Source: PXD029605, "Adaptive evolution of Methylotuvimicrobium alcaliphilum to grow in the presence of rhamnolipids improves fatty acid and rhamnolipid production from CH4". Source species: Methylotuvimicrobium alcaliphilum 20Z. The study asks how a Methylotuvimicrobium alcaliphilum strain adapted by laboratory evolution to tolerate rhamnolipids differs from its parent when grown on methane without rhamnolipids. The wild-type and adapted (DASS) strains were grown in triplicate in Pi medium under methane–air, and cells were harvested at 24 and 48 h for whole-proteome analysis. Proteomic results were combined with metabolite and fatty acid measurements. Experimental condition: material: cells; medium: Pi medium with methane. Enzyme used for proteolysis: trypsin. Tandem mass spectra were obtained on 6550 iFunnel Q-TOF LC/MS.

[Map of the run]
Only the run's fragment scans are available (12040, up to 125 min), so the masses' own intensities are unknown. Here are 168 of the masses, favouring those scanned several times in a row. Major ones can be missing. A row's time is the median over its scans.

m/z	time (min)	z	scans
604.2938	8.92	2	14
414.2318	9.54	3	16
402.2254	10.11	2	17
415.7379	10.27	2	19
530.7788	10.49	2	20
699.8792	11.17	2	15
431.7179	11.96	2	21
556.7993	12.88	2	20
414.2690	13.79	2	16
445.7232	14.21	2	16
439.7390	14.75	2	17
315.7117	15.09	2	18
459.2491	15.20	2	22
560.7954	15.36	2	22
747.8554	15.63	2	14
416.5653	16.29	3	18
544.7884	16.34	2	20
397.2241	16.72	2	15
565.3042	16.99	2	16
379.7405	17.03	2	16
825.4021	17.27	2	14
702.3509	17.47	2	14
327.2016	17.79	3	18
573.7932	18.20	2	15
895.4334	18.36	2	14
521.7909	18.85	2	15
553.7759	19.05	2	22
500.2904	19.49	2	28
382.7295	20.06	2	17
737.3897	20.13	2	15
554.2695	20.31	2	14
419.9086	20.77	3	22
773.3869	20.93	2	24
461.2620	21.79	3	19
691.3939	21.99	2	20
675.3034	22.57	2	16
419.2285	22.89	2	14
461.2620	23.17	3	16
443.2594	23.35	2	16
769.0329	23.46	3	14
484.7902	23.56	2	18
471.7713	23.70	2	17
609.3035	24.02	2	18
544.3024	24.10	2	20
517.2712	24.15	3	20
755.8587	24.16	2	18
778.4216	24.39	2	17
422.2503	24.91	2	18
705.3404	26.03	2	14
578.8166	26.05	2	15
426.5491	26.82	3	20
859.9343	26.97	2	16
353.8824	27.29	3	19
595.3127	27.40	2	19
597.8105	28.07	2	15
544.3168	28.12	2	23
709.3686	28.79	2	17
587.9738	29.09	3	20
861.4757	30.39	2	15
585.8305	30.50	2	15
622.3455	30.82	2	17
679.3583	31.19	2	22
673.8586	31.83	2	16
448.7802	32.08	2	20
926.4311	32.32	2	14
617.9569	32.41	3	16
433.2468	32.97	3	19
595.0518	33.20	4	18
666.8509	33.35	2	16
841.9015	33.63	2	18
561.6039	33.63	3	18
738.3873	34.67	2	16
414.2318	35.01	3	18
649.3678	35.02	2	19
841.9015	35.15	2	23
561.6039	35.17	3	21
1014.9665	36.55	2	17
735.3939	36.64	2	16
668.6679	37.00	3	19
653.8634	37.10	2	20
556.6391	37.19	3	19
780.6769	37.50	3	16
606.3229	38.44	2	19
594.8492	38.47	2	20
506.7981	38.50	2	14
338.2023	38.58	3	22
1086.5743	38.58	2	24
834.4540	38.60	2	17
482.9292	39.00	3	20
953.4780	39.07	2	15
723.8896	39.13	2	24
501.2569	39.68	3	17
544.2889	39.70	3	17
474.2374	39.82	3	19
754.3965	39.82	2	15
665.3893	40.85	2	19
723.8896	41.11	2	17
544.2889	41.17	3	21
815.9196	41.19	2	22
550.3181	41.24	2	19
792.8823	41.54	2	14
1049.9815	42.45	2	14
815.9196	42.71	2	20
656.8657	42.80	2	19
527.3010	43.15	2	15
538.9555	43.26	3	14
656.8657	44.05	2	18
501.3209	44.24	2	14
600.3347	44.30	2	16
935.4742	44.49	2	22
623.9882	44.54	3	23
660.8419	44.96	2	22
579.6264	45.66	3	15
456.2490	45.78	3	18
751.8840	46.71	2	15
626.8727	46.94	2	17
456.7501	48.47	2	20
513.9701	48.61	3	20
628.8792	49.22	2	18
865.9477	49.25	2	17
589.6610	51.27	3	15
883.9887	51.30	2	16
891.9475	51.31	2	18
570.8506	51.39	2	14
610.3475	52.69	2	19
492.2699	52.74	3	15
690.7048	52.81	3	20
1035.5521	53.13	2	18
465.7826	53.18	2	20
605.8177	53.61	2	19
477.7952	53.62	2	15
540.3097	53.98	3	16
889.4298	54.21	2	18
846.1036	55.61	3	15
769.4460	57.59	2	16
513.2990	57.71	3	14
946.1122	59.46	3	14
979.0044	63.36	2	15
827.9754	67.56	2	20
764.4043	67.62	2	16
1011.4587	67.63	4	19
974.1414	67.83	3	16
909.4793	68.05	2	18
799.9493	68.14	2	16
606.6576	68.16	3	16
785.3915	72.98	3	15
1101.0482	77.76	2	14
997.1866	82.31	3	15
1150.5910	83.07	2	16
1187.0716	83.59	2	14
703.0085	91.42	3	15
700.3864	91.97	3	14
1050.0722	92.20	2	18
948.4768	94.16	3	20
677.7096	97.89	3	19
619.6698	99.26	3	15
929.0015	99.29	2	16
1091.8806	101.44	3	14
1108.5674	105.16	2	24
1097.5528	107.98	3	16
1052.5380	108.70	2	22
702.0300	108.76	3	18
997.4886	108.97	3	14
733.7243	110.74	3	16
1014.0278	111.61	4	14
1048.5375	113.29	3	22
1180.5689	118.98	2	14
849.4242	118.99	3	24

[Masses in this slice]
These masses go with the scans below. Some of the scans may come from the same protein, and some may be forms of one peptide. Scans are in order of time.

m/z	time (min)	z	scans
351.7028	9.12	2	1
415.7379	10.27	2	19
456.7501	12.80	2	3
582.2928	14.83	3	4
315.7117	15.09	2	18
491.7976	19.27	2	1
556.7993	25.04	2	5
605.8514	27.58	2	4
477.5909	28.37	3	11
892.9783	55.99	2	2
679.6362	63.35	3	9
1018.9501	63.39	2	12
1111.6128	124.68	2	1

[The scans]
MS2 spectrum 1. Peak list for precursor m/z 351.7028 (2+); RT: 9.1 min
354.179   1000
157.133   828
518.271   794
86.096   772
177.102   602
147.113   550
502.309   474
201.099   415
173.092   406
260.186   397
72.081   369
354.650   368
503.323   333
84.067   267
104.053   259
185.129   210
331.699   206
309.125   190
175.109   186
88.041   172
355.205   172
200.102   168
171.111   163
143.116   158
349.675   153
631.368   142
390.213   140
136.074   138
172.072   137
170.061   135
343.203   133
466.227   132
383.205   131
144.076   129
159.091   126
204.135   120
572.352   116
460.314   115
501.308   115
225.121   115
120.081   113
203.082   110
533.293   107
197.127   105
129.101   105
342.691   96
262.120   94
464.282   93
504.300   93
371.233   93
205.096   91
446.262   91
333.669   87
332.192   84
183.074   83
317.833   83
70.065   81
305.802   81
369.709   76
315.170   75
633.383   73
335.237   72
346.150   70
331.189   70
Assignments: none
Likeliest peptide: unknown

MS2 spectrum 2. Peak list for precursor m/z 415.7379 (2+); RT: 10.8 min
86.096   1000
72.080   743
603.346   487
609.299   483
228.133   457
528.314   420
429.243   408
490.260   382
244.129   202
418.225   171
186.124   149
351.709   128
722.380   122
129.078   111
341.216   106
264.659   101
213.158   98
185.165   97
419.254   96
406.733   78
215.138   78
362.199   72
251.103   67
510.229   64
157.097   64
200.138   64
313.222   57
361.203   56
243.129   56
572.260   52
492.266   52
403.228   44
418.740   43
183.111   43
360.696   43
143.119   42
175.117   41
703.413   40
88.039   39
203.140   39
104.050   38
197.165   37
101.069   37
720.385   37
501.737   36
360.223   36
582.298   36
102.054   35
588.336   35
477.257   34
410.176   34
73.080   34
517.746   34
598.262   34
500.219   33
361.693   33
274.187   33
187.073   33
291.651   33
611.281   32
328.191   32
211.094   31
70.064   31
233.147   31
Assignments: {"immonium V": 72.080, "immonium L/I": 86.096, "a2": 101.069, "immonium E": 102.054, "int(GV)": 157.097, "y1": 175.117, "int(VL-CO)": 185.165, "a3": 200.138, "int(VL)": 213.158, "b3": 228.133, "y2": 274.187, "a4": 313.222, "b4": 341.216, "y6++": 351.709, "y3": 403.228, "precursor-H2O++": 406.733, "y4": 490.260, "y5": 603.346}
Likeliest peptide: AGVLSEVR
Conf.: 0.99
From: Small ribosomal subunit protein bS21 (rpsU, G4SUG7)

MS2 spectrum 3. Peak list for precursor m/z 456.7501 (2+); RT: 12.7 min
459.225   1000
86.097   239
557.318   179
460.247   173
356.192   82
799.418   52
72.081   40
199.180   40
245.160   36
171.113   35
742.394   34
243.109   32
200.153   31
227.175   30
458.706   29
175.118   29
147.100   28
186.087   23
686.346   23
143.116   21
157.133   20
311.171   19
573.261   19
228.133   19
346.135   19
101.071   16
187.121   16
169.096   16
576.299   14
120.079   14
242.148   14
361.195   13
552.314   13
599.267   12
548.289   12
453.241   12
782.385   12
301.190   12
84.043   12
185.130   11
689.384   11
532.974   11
Assignments: {"immonium V": 72.081, "immonium Q-NH3": 84.043, "immonium L/I": 86.097, "immonium Q": 101.071, "a2": 143.116, "b2": 171.113, "y1": 175.118, "b3": 228.133, "int(GGQ)": 243.109, "b4": 356.192, "y2": 361.195, "b5": 453.241, "b6": 552.314, "y4": 557.318, "y6": 742.394, "y7-NH3": 782.385, "y7": 799.418}
Likeliest peptide: LGGQPVWR
Conf.: 0.90
From: Ribose-5-phosphate isomerase A (rpiA, G4SV01)

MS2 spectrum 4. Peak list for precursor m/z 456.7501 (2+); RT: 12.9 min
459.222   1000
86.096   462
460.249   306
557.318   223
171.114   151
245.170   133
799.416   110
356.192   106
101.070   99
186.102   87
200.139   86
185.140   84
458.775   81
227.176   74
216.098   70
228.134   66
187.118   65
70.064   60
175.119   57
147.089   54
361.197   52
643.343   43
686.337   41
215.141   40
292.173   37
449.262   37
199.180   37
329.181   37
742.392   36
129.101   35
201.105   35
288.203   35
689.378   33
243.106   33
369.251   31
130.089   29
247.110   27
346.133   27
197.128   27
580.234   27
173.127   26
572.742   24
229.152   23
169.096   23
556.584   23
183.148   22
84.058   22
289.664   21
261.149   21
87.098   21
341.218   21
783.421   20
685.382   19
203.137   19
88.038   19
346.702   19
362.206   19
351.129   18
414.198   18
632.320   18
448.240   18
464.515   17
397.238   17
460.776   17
The same precursor as scan 3 and at about the same time. The peaks in common include scan 3's b2, b3, b4, y1, y2, y4, y6 and y7.
Assignments: {"immonium P": 70.064, "immonium L/I": 86.096, "immonium Q": 101.070, "b2": 171.114, "y1": 175.119, "a3": 200.139, "b3": 228.134, "int(GGQ)": 243.106, "b4": 356.192, "y2": 361.197, "precursor-NH3++": 448.240, "y4": 557.318, "y5": 685.382, "y6": 742.392, "y7": 799.416}
Likeliest peptide: LGGQPVWR
Conf.: 0.90
From: Ribose-5-phosphate isomerase A (rpiA, G4SV01)

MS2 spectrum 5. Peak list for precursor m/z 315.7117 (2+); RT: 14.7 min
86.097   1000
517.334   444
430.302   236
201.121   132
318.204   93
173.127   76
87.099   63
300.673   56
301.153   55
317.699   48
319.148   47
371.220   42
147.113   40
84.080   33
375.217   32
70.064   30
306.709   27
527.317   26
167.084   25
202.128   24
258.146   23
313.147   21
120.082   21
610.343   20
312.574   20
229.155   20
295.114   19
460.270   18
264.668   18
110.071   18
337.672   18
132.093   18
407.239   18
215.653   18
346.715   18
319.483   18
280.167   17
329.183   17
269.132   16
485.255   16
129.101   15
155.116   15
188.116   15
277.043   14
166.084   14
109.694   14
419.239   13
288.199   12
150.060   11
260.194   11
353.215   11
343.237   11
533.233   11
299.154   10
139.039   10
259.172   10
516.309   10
Assignments: none
Likeliest peptide: no confident match

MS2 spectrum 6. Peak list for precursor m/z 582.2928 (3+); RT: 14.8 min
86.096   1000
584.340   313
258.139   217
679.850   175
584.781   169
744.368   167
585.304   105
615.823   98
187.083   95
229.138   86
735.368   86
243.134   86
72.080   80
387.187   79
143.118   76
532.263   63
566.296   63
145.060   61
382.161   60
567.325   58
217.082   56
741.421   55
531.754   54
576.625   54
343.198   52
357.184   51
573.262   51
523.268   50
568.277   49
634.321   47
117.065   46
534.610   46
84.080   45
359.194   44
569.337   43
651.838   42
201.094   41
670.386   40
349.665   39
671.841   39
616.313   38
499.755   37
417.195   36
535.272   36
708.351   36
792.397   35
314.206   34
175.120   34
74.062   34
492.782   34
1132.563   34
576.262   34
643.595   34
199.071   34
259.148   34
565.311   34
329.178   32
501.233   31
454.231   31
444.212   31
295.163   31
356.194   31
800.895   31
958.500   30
Assignments: {"immonium V": 72.080, "immonium K-NH3": 84.080, "immonium L/I": 86.096, "a2": 117.065, "b2": 145.060, "int(SE-H2O)": 199.071, "int(SE)": 217.082, "int(IE)": 243.134, "a4": 359.194, "b4": 387.187, "b5": 444.212, "y11++": 566.296, "y5": 569.337, "precursor-NH3+++": 576.625, "y12++": 615.823, "y6": 670.386, "y14++": 679.850, "y15-H2O++": 735.368, "y7": 741.421, "y15++": 744.368, "y16-NH3++": 792.397}
Likeliest peptide: SGIEGAVSSSEATTAHLK
Conf.: 0.99
From: Ribose-5-phosphate isomerase A (rpiA, G4SV01)

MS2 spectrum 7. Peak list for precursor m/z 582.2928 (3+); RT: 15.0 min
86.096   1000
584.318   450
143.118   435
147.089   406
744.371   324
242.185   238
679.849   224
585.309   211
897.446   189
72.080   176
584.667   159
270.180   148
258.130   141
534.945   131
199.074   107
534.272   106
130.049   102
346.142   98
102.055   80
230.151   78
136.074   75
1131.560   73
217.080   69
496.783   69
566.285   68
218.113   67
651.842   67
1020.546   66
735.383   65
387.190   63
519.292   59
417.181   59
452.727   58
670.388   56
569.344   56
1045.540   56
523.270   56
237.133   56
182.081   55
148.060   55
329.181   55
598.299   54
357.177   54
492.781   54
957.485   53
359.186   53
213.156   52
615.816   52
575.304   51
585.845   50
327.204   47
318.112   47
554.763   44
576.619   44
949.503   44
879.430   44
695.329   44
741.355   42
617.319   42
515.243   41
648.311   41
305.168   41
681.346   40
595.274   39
Same precursor as scan 6 and at about the same time. Shared peaks include that scan's b4, y5, y6, y11++, y12++, y14++ and y15++.
Assignments: {"immonium V": 72.080, "immonium L/I": 86.096, "immonium E": 102.055, "a3": 230.151, "y2-H2O": 242.185, "int(GIEG)": 357.177, "b4": 387.190, "b6": 515.243, "y11++": 566.285, "y5": 569.344, "precursor-NH3+++": 576.619, "y12++": 615.816, "y6": 670.388, "y14++": 679.849, "y15++": 744.371, "y9": 957.485, "y11": 1131.560}
Likeliest peptide: SGIEGAVSSSEATTAHLK
Conf.: 0.90
From: Ribose-5-phosphate isomerase A (rpiA, G4SV01)

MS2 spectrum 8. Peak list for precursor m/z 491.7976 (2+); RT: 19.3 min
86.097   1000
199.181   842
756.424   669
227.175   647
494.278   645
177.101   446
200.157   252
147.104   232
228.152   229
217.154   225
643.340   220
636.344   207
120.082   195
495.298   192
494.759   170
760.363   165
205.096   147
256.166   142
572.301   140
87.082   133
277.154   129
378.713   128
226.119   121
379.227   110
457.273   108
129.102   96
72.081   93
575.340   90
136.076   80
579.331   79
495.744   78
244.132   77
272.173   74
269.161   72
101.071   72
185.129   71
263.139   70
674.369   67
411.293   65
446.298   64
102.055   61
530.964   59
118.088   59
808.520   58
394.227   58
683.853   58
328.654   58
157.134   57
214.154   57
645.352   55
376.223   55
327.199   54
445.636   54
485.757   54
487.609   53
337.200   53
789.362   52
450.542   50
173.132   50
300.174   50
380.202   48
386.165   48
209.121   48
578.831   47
Assignments: {"immonium V": 72.081, "immonium L/I": 86.097, "y1-H2O": 129.102, "a2": 199.181, "b2": 227.175, "y7++": 378.713, "b4": 411.293, "y4": 457.273, "y5": 572.301, "y6": 643.340, "y7": 756.424}
Likeliest peptide: LILADPNVK
Conf.: 0.98
From: Succinate--CoA ligase [ADP-forming] subunit beta (sucC, G4T4E5)

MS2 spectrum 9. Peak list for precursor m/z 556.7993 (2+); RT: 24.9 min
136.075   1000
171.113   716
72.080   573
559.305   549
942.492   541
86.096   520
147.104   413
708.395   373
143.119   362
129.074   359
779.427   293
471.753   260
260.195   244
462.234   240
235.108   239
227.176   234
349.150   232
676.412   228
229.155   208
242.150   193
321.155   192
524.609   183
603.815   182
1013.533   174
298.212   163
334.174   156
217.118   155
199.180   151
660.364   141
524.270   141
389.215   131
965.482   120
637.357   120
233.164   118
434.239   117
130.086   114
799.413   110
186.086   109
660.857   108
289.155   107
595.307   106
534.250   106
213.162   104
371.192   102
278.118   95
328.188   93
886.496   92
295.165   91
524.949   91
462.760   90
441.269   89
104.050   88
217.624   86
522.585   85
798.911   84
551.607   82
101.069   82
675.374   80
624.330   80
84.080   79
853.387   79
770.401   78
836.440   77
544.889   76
Assignments: {"immonium V": 72.080, "immonium K-NH3": 84.080, "immonium L/I": 86.096, "y1-NH3": 130.086, "immonium Y": 136.075, "a2": 143.119, "b2": 171.113, "y2-NH3": 229.155, "int(AY)": 235.108, "b3": 334.174, "int(AALD)": 371.192, "y8++": 471.753, "y4": 524.270, "y5": 637.357, "y6": 708.395, "y7": 779.427, "y8": 942.492, "y9": 1013.533}
Likeliest peptide: VAYAALDYVK
Conf.: 0.99
From: Ribose-5-phosphate isomerase A (rpiA, G4SV01)

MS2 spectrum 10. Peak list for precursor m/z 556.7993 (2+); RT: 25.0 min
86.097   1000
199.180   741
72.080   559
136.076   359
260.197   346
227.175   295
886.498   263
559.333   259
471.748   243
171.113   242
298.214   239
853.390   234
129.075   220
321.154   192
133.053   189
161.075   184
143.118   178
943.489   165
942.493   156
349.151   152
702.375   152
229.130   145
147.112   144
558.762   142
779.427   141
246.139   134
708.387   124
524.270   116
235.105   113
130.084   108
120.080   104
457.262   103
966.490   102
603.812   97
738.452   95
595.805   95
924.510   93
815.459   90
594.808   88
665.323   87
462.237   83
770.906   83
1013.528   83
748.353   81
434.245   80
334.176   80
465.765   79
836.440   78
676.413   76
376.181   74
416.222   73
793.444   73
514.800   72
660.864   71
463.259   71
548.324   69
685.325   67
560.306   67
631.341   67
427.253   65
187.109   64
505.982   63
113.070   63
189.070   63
The same precursor as scan 9 and at about the same time. The peaks in common include that scan's b2, b3, y4, y6, y7, y8, y8++ and y9.
Assignments: {"immonium V": 72.080, "immonium L/I": 86.097, "y1-NH3": 130.084, "immonium Y": 136.076, "a2": 143.118, "y1": 147.112, "b2": 171.113, "b3": 334.176, "y8++": 471.748, "y4": 524.270, "y6": 708.387, "y7": 779.427, "y8": 942.493, "y8 isotope": 943.489, "b9": 966.490, "y9": 1013.528}
Likeliest peptide: VAYAALDYVK
Conf.: 0.99
From: Ribose-5-phosphate isomerase A (rpiA, G4SV01)

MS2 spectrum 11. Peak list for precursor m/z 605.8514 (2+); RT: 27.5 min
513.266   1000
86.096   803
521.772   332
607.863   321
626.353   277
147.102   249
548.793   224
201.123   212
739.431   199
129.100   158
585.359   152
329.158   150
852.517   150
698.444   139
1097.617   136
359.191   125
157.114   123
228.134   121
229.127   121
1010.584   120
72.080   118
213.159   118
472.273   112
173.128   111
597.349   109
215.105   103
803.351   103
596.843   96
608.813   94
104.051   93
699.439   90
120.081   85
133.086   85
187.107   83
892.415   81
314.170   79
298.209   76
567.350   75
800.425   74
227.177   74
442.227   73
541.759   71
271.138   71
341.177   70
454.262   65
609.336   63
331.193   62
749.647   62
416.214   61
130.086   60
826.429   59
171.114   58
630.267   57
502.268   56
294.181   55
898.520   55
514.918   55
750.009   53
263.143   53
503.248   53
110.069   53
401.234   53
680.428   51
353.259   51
Assignments: {"immonium L/I": 86.096, "y1-NH3": 130.086, "a2": 173.128, "b2": 201.123, "b4-H2O": 341.177, "b4": 359.191, "y4": 416.214, "b5-H2O": 454.262, "b5": 472.273, "y5": 513.266, "b6-H2O": 567.350, "b6": 585.359, "precursor-H2O++": 596.843, "precursor-H2O++ isotope": 597.349, "y6": 626.353, "b7-H2O": 680.428, "b7": 698.444, "y7": 739.431, "y8": 852.517, "y10": 1010.584, "y11": 1097.617}
Likeliest peptide: ISGTLILPPGDK
Conf.: 0.99
From: Multicopper oxidase type 2 (MEALZ_0106, G4SUI4)

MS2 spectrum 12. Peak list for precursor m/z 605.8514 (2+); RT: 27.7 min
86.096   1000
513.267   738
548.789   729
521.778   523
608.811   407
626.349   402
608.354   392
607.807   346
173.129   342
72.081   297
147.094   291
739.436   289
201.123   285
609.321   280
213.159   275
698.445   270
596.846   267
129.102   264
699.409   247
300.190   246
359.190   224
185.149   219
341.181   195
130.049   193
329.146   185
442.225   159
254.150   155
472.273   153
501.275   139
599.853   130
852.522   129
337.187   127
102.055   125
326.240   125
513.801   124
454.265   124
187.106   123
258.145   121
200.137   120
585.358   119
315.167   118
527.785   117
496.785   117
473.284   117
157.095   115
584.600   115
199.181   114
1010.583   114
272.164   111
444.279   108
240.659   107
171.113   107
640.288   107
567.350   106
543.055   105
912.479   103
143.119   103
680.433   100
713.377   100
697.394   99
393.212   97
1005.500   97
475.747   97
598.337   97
The same precursor as scan 11 and at about the same time. Shared peaks include that scan's b5, b6, b7, y5, y6, y7, y8 and y10.
Assignments: {"immonium L/I": 86.096, "y1-H2O": 129.102, "a2": 173.129, "b2": 201.123, "b3": 258.145, "b4-H2O": 341.181, "b4": 359.190, "a5": 444.279, "b5-H2O": 454.265, "b5": 472.273, "y10-H2O++": 496.785, "y5": 513.267, "b6-H2O": 567.350, "b6": 585.358, "precursor-H2O++": 596.846, "y6-NH3": 609.321, "y6": 626.349, "b7-H2O": 680.433, "b7": 698.445, "y7": 739.436, "y8": 852.522, "y10": 1010.583}
Likeliest peptide: ISGTLILPPGDK
Conf.: 0.99
From: Multicopper oxidase type 2 (MEALZ_0106, G4SUI4)

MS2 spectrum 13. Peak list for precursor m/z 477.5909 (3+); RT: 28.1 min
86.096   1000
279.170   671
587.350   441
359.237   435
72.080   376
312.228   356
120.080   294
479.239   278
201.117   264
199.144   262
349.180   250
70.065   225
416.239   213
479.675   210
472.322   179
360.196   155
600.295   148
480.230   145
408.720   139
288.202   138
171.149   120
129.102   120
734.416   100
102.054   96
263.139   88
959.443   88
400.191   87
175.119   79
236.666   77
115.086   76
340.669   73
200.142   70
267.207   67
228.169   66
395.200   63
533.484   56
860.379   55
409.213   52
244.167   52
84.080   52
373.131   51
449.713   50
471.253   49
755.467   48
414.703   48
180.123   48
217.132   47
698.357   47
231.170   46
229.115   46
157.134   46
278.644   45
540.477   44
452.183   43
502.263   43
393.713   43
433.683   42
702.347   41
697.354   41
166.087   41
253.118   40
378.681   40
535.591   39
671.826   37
Assignments: {"immonium P": 70.065, "immonium V": 72.080, "immonium K-NH3": 84.080, "immonium L/I": 86.096, "immonium E": 102.054, "immonium F": 120.080, "y1": 175.119, "y3++": 180.123, "b2": 228.169, "y4++": 236.666, "y2": 288.202, "b6-NH3++": 340.669, "b6++": 349.180, "y3": 359.237, "int(ENE)": 373.131, "y7++": 416.239, "b4": 471.253, "y4": 472.322, "b8++": 480.230, "y5": 587.350, "b5": 600.295, "b6": 697.354, "y6": 734.416, "b8": 959.443}
Likeliest peptide: VKENEPFDIAIR
Conf.: 0.99
From: Small ribosomal subunit protein bS21 (rpsU, G4SUG7)

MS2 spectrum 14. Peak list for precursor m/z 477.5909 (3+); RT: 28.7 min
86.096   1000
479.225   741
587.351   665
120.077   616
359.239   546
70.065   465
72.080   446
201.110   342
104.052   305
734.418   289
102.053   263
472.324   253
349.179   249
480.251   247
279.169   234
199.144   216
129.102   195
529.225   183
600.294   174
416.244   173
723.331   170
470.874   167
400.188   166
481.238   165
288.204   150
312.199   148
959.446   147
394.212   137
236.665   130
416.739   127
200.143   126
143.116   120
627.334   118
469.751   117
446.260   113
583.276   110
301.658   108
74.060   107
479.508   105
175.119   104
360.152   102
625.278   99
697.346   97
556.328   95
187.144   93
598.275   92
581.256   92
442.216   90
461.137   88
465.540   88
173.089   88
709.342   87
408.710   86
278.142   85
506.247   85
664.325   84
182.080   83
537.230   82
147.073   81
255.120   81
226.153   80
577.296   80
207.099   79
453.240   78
The same precursor as scan 13. The peaks in common include that scan's y1, y2, y3, y4, y4++, y5, y6 and y7++.
Assignments: {"immonium P": 70.065, "immonium V": 72.080, "immonium L/I": 86.096, "immonium E": 102.053, "y1": 175.119, "y4++": 236.665, "y2": 288.204, "b6++": 349.179, "y3": 359.239, "y7++": 416.244, "b4-H2O": 453.240, "y4": 472.324, "b5-NH3": 583.276, "y5": 587.351, "b5": 600.294, "b6": 697.346, "y6": 734.418, "b8": 959.446}
Likeliest peptide: VKENEPFDIAIR
Conf.: 0.99
From: Small ribosomal subunit protein bS21 (rpsU, G4SUG7)

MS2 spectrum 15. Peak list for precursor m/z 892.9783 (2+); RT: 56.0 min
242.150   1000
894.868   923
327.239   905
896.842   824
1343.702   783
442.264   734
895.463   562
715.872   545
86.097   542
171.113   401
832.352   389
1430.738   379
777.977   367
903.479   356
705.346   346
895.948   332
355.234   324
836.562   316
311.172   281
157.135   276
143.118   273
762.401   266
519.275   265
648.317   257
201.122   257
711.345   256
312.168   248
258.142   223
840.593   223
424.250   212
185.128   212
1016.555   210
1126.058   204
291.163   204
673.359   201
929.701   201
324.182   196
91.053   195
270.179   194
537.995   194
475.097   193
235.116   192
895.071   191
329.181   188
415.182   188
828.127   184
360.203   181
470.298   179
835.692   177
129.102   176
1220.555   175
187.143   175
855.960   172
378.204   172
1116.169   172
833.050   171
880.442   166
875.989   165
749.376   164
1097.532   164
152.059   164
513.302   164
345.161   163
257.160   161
Assignments: {"immonium L/I": 86.097, "y1-H2O": 129.102, "a2": 157.135, "b2": 185.128, "b3": 242.150, "int(GLS)": 258.142, "y3": 291.163, "a4": 327.239, "int(AGLS)": 329.181, "b4": 355.234, "int(SPTE)": 415.182, "b5-H2O": 424.250, "b5": 442.264, "y5": 519.275, "y6": 648.317, "y14++": 715.872, "y9": 903.479, "y10": 1016.555, "y13": 1343.702, "y14": 1430.738}
Likeliest peptide: LAGLSPTEIAALELDSGK
Conf.: 0.99
From: Formylmethanofuran dehydrogenase subunit C (MEALZ_1270, G4SVI7)

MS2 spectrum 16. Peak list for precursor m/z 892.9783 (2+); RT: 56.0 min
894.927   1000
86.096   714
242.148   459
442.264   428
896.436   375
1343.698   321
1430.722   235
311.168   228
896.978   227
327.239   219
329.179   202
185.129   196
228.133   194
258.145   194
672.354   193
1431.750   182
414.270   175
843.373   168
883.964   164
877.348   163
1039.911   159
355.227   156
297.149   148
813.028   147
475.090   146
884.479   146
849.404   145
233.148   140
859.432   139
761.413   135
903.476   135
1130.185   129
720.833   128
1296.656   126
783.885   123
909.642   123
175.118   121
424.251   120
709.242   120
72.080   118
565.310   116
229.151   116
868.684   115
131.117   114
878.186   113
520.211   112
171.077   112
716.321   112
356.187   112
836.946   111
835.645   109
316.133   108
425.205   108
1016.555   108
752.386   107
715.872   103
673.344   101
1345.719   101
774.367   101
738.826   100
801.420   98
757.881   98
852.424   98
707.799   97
The same precursor as scan 15 and at about the same time. Recurring here: scan 15's b3, b4, b5, y9, y10, y13, y14 and y14++.
Assignments: {"immonium L/I": 86.096, "b2": 185.129, "b3": 242.148, "int(GLS)": 258.145, "a4": 327.239, "int(AGLS)": 329.179, "b4": 355.227, "a5": 414.270, "b5-H2O": 424.251, "b5": 442.264, "y13++": 672.354, "y14++": 715.872, "y7": 761.413, "precursor-H2O++": 883.964, "precursor-NH3++": 884.479, "y9": 903.476, "y10": 1016.555, "y13": 1343.698, "y14": 1430.722}
Likeliest peptide: LAGLSPTEIAALELDSGK
Conf.: 0.90
From: Formylmethanofuran dehydrogenase subunit C (MEALZ_1270, G4SVI7)

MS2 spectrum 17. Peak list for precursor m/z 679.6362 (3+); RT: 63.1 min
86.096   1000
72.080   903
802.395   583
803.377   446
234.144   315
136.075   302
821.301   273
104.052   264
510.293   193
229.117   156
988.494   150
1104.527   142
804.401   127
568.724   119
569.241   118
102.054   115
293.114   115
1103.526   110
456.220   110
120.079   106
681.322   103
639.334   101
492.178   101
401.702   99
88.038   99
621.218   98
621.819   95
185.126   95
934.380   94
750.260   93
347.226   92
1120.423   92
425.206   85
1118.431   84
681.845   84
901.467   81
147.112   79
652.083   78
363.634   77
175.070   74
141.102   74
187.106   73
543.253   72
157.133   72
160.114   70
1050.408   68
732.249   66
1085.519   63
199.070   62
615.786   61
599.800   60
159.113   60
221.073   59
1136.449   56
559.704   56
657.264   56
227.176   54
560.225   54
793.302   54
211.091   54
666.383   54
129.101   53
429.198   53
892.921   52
Assignments: {"immonium V": 72.080, "immonium L/I": 86.096, "immonium D": 88.038, "immonium E": 102.054, "immonium M": 104.052, "y1-H2O": 129.101, "immonium Y": 136.075, "y1": 147.112, "int(SV-CO)": 159.113, "int(SV)": 187.106, "int(ID)": 229.117, "y2": 234.144, "int(YE)": 293.114, "y3": 347.226, "y6++": 401.702, "int(EAID)": 429.198, "b5": 492.178, "y4": 510.293, "y9-H2O++": 543.253, "y10-H2O++": 599.800, "b6": 621.218, "y5": 639.334, "b7-H2O": 732.249, "b7": 750.260, "a8": 793.302, "y6": 802.395, "b8": 821.301, "y7": 901.467, "b9": 934.380, "y8": 988.494, "y9-H2O": 1085.519, "y9": 1103.526, "y9 isotope": 1104.527, "b11-H2O": 1118.431, "b11": 1136.449}
Likeliest peptide: SGMSEEEAIDSVYEYLSK
Conf.: 0.99
From: Cytochrome c domain-containing protein (MEALZ_2642, G4SY16)

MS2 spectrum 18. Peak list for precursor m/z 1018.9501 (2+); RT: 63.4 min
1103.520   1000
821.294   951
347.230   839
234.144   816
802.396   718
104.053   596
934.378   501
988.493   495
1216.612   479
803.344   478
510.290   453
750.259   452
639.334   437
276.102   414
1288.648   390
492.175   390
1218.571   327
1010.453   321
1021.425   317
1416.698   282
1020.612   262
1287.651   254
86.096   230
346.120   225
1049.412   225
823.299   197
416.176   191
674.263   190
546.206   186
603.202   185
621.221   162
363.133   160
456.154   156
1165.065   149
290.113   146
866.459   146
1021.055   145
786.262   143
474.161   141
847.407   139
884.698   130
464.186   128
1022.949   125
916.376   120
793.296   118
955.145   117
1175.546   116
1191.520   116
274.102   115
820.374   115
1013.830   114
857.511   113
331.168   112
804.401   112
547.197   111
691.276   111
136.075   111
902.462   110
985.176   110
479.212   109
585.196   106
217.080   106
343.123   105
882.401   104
Same neutral mass as scan 17, at another charge and at about the same time. Shared peaks include scan 17's b9, y2, y3, y4, y5, y6, y8 and y9.
Assignments: {"immonium L/I": 86.096, "immonium M": 104.053, "immonium Y": 136.075, "int(SE)": 217.080, "y2": 234.144, "b3": 276.102, "y3": 347.230, "b4": 363.133, "b5-H2O": 474.161, "int(SVYE)": 479.212, "b5": 492.175, "y4": 510.290, "b6-H2O": 603.202, "b6": 621.221, "y5": 639.334, "b7": 750.259, "y6": 802.396, "b8": 821.294, "b9-H2O": 916.376, "b9": 934.378, "y8": 988.493, "precursor-NH3++": 1010.453, "b10": 1049.412, "y9": 1103.520, "y10": 1216.612, "y11": 1287.651, "y11 isotope": 1288.648, "y12": 1416.698}
Likeliest peptide: SGMSEEEAIDSVYEYLSK
Conf.: 0.99
From: Cytochrome c domain-containing protein (MEALZ_2642, G4SY16)

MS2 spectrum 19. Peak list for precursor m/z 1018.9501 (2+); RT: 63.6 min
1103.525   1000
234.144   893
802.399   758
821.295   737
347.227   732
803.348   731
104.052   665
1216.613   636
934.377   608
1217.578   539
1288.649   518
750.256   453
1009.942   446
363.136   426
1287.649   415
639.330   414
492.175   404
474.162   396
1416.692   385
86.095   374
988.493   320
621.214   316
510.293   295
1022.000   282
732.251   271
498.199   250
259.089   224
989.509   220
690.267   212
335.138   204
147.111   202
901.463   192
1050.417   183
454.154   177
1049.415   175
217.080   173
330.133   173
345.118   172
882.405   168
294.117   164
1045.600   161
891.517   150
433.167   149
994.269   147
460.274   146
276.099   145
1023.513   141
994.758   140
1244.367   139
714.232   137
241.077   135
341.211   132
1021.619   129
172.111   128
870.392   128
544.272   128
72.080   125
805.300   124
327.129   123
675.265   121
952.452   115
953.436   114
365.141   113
The same precursor as scan 18 and at about the same time. The peaks in common include scan 18's y4, y5, y6, y8, y9, y10, y11 and y12.
Assignments: {"immonium V": 72.080, "immonium L/I": 86.095, "immonium M": 104.052, "y1": 147.111, "int(SE)": 217.080, "y2": 234.144, "int(EE)": 259.089, "b3": 276.099, "a4": 335.138, "b4-H2O": 345.118, "y3": 347.227, "b4": 363.136, "b5-H2O": 474.162, "b5": 492.175, "y4": 510.293, "b6": 621.214, "y5": 639.330, "b7-H2O": 732.251, "b7": 750.256, "y6": 802.399, "b8": 821.295, "y7": 901.463, "b9": 934.377, "y8": 988.493, "precursor-H2O++": 1009.942, "b10": 1049.415, "b10 isotope": 1050.417, "y9": 1103.525, "y10": 1216.613, "y11": 1287.649, "y11 isotope": 1288.649, "y12": 1416.692}
Likeliest peptide: SGMSEEEAIDSVYEYLSK
Conf.: 0.99
From: Cytochrome c domain-containing protein (MEALZ_2642, G4SY16)

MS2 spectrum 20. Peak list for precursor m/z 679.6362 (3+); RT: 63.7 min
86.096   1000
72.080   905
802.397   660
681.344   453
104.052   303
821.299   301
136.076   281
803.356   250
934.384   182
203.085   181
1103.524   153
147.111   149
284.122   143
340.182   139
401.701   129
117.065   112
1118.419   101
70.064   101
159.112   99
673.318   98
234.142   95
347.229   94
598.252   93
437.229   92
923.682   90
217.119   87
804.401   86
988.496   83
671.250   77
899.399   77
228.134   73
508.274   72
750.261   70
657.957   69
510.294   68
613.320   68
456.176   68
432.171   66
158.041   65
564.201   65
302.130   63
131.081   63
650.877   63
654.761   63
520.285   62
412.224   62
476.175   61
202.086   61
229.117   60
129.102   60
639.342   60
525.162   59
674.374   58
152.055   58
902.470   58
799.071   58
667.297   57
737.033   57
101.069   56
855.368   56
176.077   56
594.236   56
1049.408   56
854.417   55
The same precursor as scan 17. Shared peaks include that scan's y2, y3, y4, y5, y6, y6++, y8 and y9.
Assignments: {"immonium V": 72.080, "immonium L/I": 86.096, "immonium M": 104.052, "a2": 117.065, "y1-H2O": 129.102, "immonium Y": 136.076, "y1": 147.111, "y2-NH3": 217.119, "int(ID)": 229.117, "y2": 234.142, "y3": 347.229, "y6++": 401.701, "int(YEY)": 456.176, "y4": 510.294, "y5": 639.342, "b7": 750.261, "y6": 802.397, "b8": 821.299, "b9": 934.384, "y8": 988.496, "b10": 1049.408, "y9": 1103.524, "b11-H2O": 1118.419}
Likeliest peptide: SGMSEEEAIDSVYEYLSK
Conf.: 0.99
From: Cytochrome c domain-containing protein (MEALZ_2642, G4SY16)

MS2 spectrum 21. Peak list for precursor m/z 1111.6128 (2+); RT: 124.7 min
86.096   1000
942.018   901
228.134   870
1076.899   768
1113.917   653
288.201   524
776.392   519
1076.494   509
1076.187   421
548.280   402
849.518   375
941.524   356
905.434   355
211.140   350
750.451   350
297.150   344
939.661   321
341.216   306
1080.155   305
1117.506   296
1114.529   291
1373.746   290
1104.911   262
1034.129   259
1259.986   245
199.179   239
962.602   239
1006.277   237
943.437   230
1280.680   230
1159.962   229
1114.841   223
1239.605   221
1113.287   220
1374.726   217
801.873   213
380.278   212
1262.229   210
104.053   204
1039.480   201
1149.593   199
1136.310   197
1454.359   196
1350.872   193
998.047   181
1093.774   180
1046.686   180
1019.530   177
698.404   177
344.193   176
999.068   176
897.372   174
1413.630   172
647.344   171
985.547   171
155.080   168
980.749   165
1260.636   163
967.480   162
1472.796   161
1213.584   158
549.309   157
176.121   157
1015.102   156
Assignments: {"immonium L/I": 86.096, "immonium M": 104.053, "b2": 228.134, "y2": 288.201, "b3": 341.216, "y4": 548.280, "b6-NH3": 549.309, "y5": 647.344, "b8": 750.451, "y6": 776.392, "b9": 849.518, "y7": 905.434, "y17++": 941.524, "b10": 962.602, "y18++": 998.047, "y10": 1260.636, "y11": 1373.746, "y12": 1472.796}
Likeliest peptide: INLPGAALVLELLEEVEMLR
Conf.: 0.90
From: Chaperone-modulator protein CbpM (MEALZ_2676, G4SYQ4)

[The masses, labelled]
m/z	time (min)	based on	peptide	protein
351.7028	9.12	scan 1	unknown	-
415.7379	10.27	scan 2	AGVLSEVR	rpsU
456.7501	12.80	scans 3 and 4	LGGQPVWR	rpiA
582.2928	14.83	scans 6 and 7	SGIEGAVSSSEATTAHLK	rpiA
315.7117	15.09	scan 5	unknown	-
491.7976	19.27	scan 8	LILADPNVK	sucC
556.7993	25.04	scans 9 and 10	VAYAALDYVK	rpiA
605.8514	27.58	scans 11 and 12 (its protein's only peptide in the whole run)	ISGTLILPPGDK	Multicopper oxidase type 2 (G4SUI4) (rests on one peptide)
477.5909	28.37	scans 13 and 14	VKENEPFDIAIR	rpsU
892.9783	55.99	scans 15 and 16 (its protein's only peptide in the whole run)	LAGLSPTEIAALELDSGK	Formylmethanofuran dehydrogenase subunit C (G4SVI7) (rests on one peptide)
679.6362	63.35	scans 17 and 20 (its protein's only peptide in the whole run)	SGMSEEEAIDSVYEYLSK	Cytochrome c domain-containing protein (G4SY16) (rests on one peptide)
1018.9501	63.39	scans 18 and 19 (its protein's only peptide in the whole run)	SGMSEEEAIDSVYEYLSK	Cytochrome c domain-containing protein (G4SY16) (rests on one peptide)
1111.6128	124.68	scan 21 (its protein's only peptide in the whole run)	INLPGAALVLELLEEVEMLR	Chaperone-modulator protein CbpM (G4SYQ4) (rests on one peptide)

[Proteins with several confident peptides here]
- Scans 2, 13 and 14: 2 peptides of Small ribosomal subunit protein bS21 (rpsU, G4SUG7). These scans cover residues 6-17 and 26-33 of its 77 residues.
- Scans 3, 4, 6, 7, 9 and 10: 3 peptides of Ribose-5-phosphate isomerase A (rpiA, G4SV01). These scans cover residues 10-19, 44-61 and 150-157 of its 217 residues.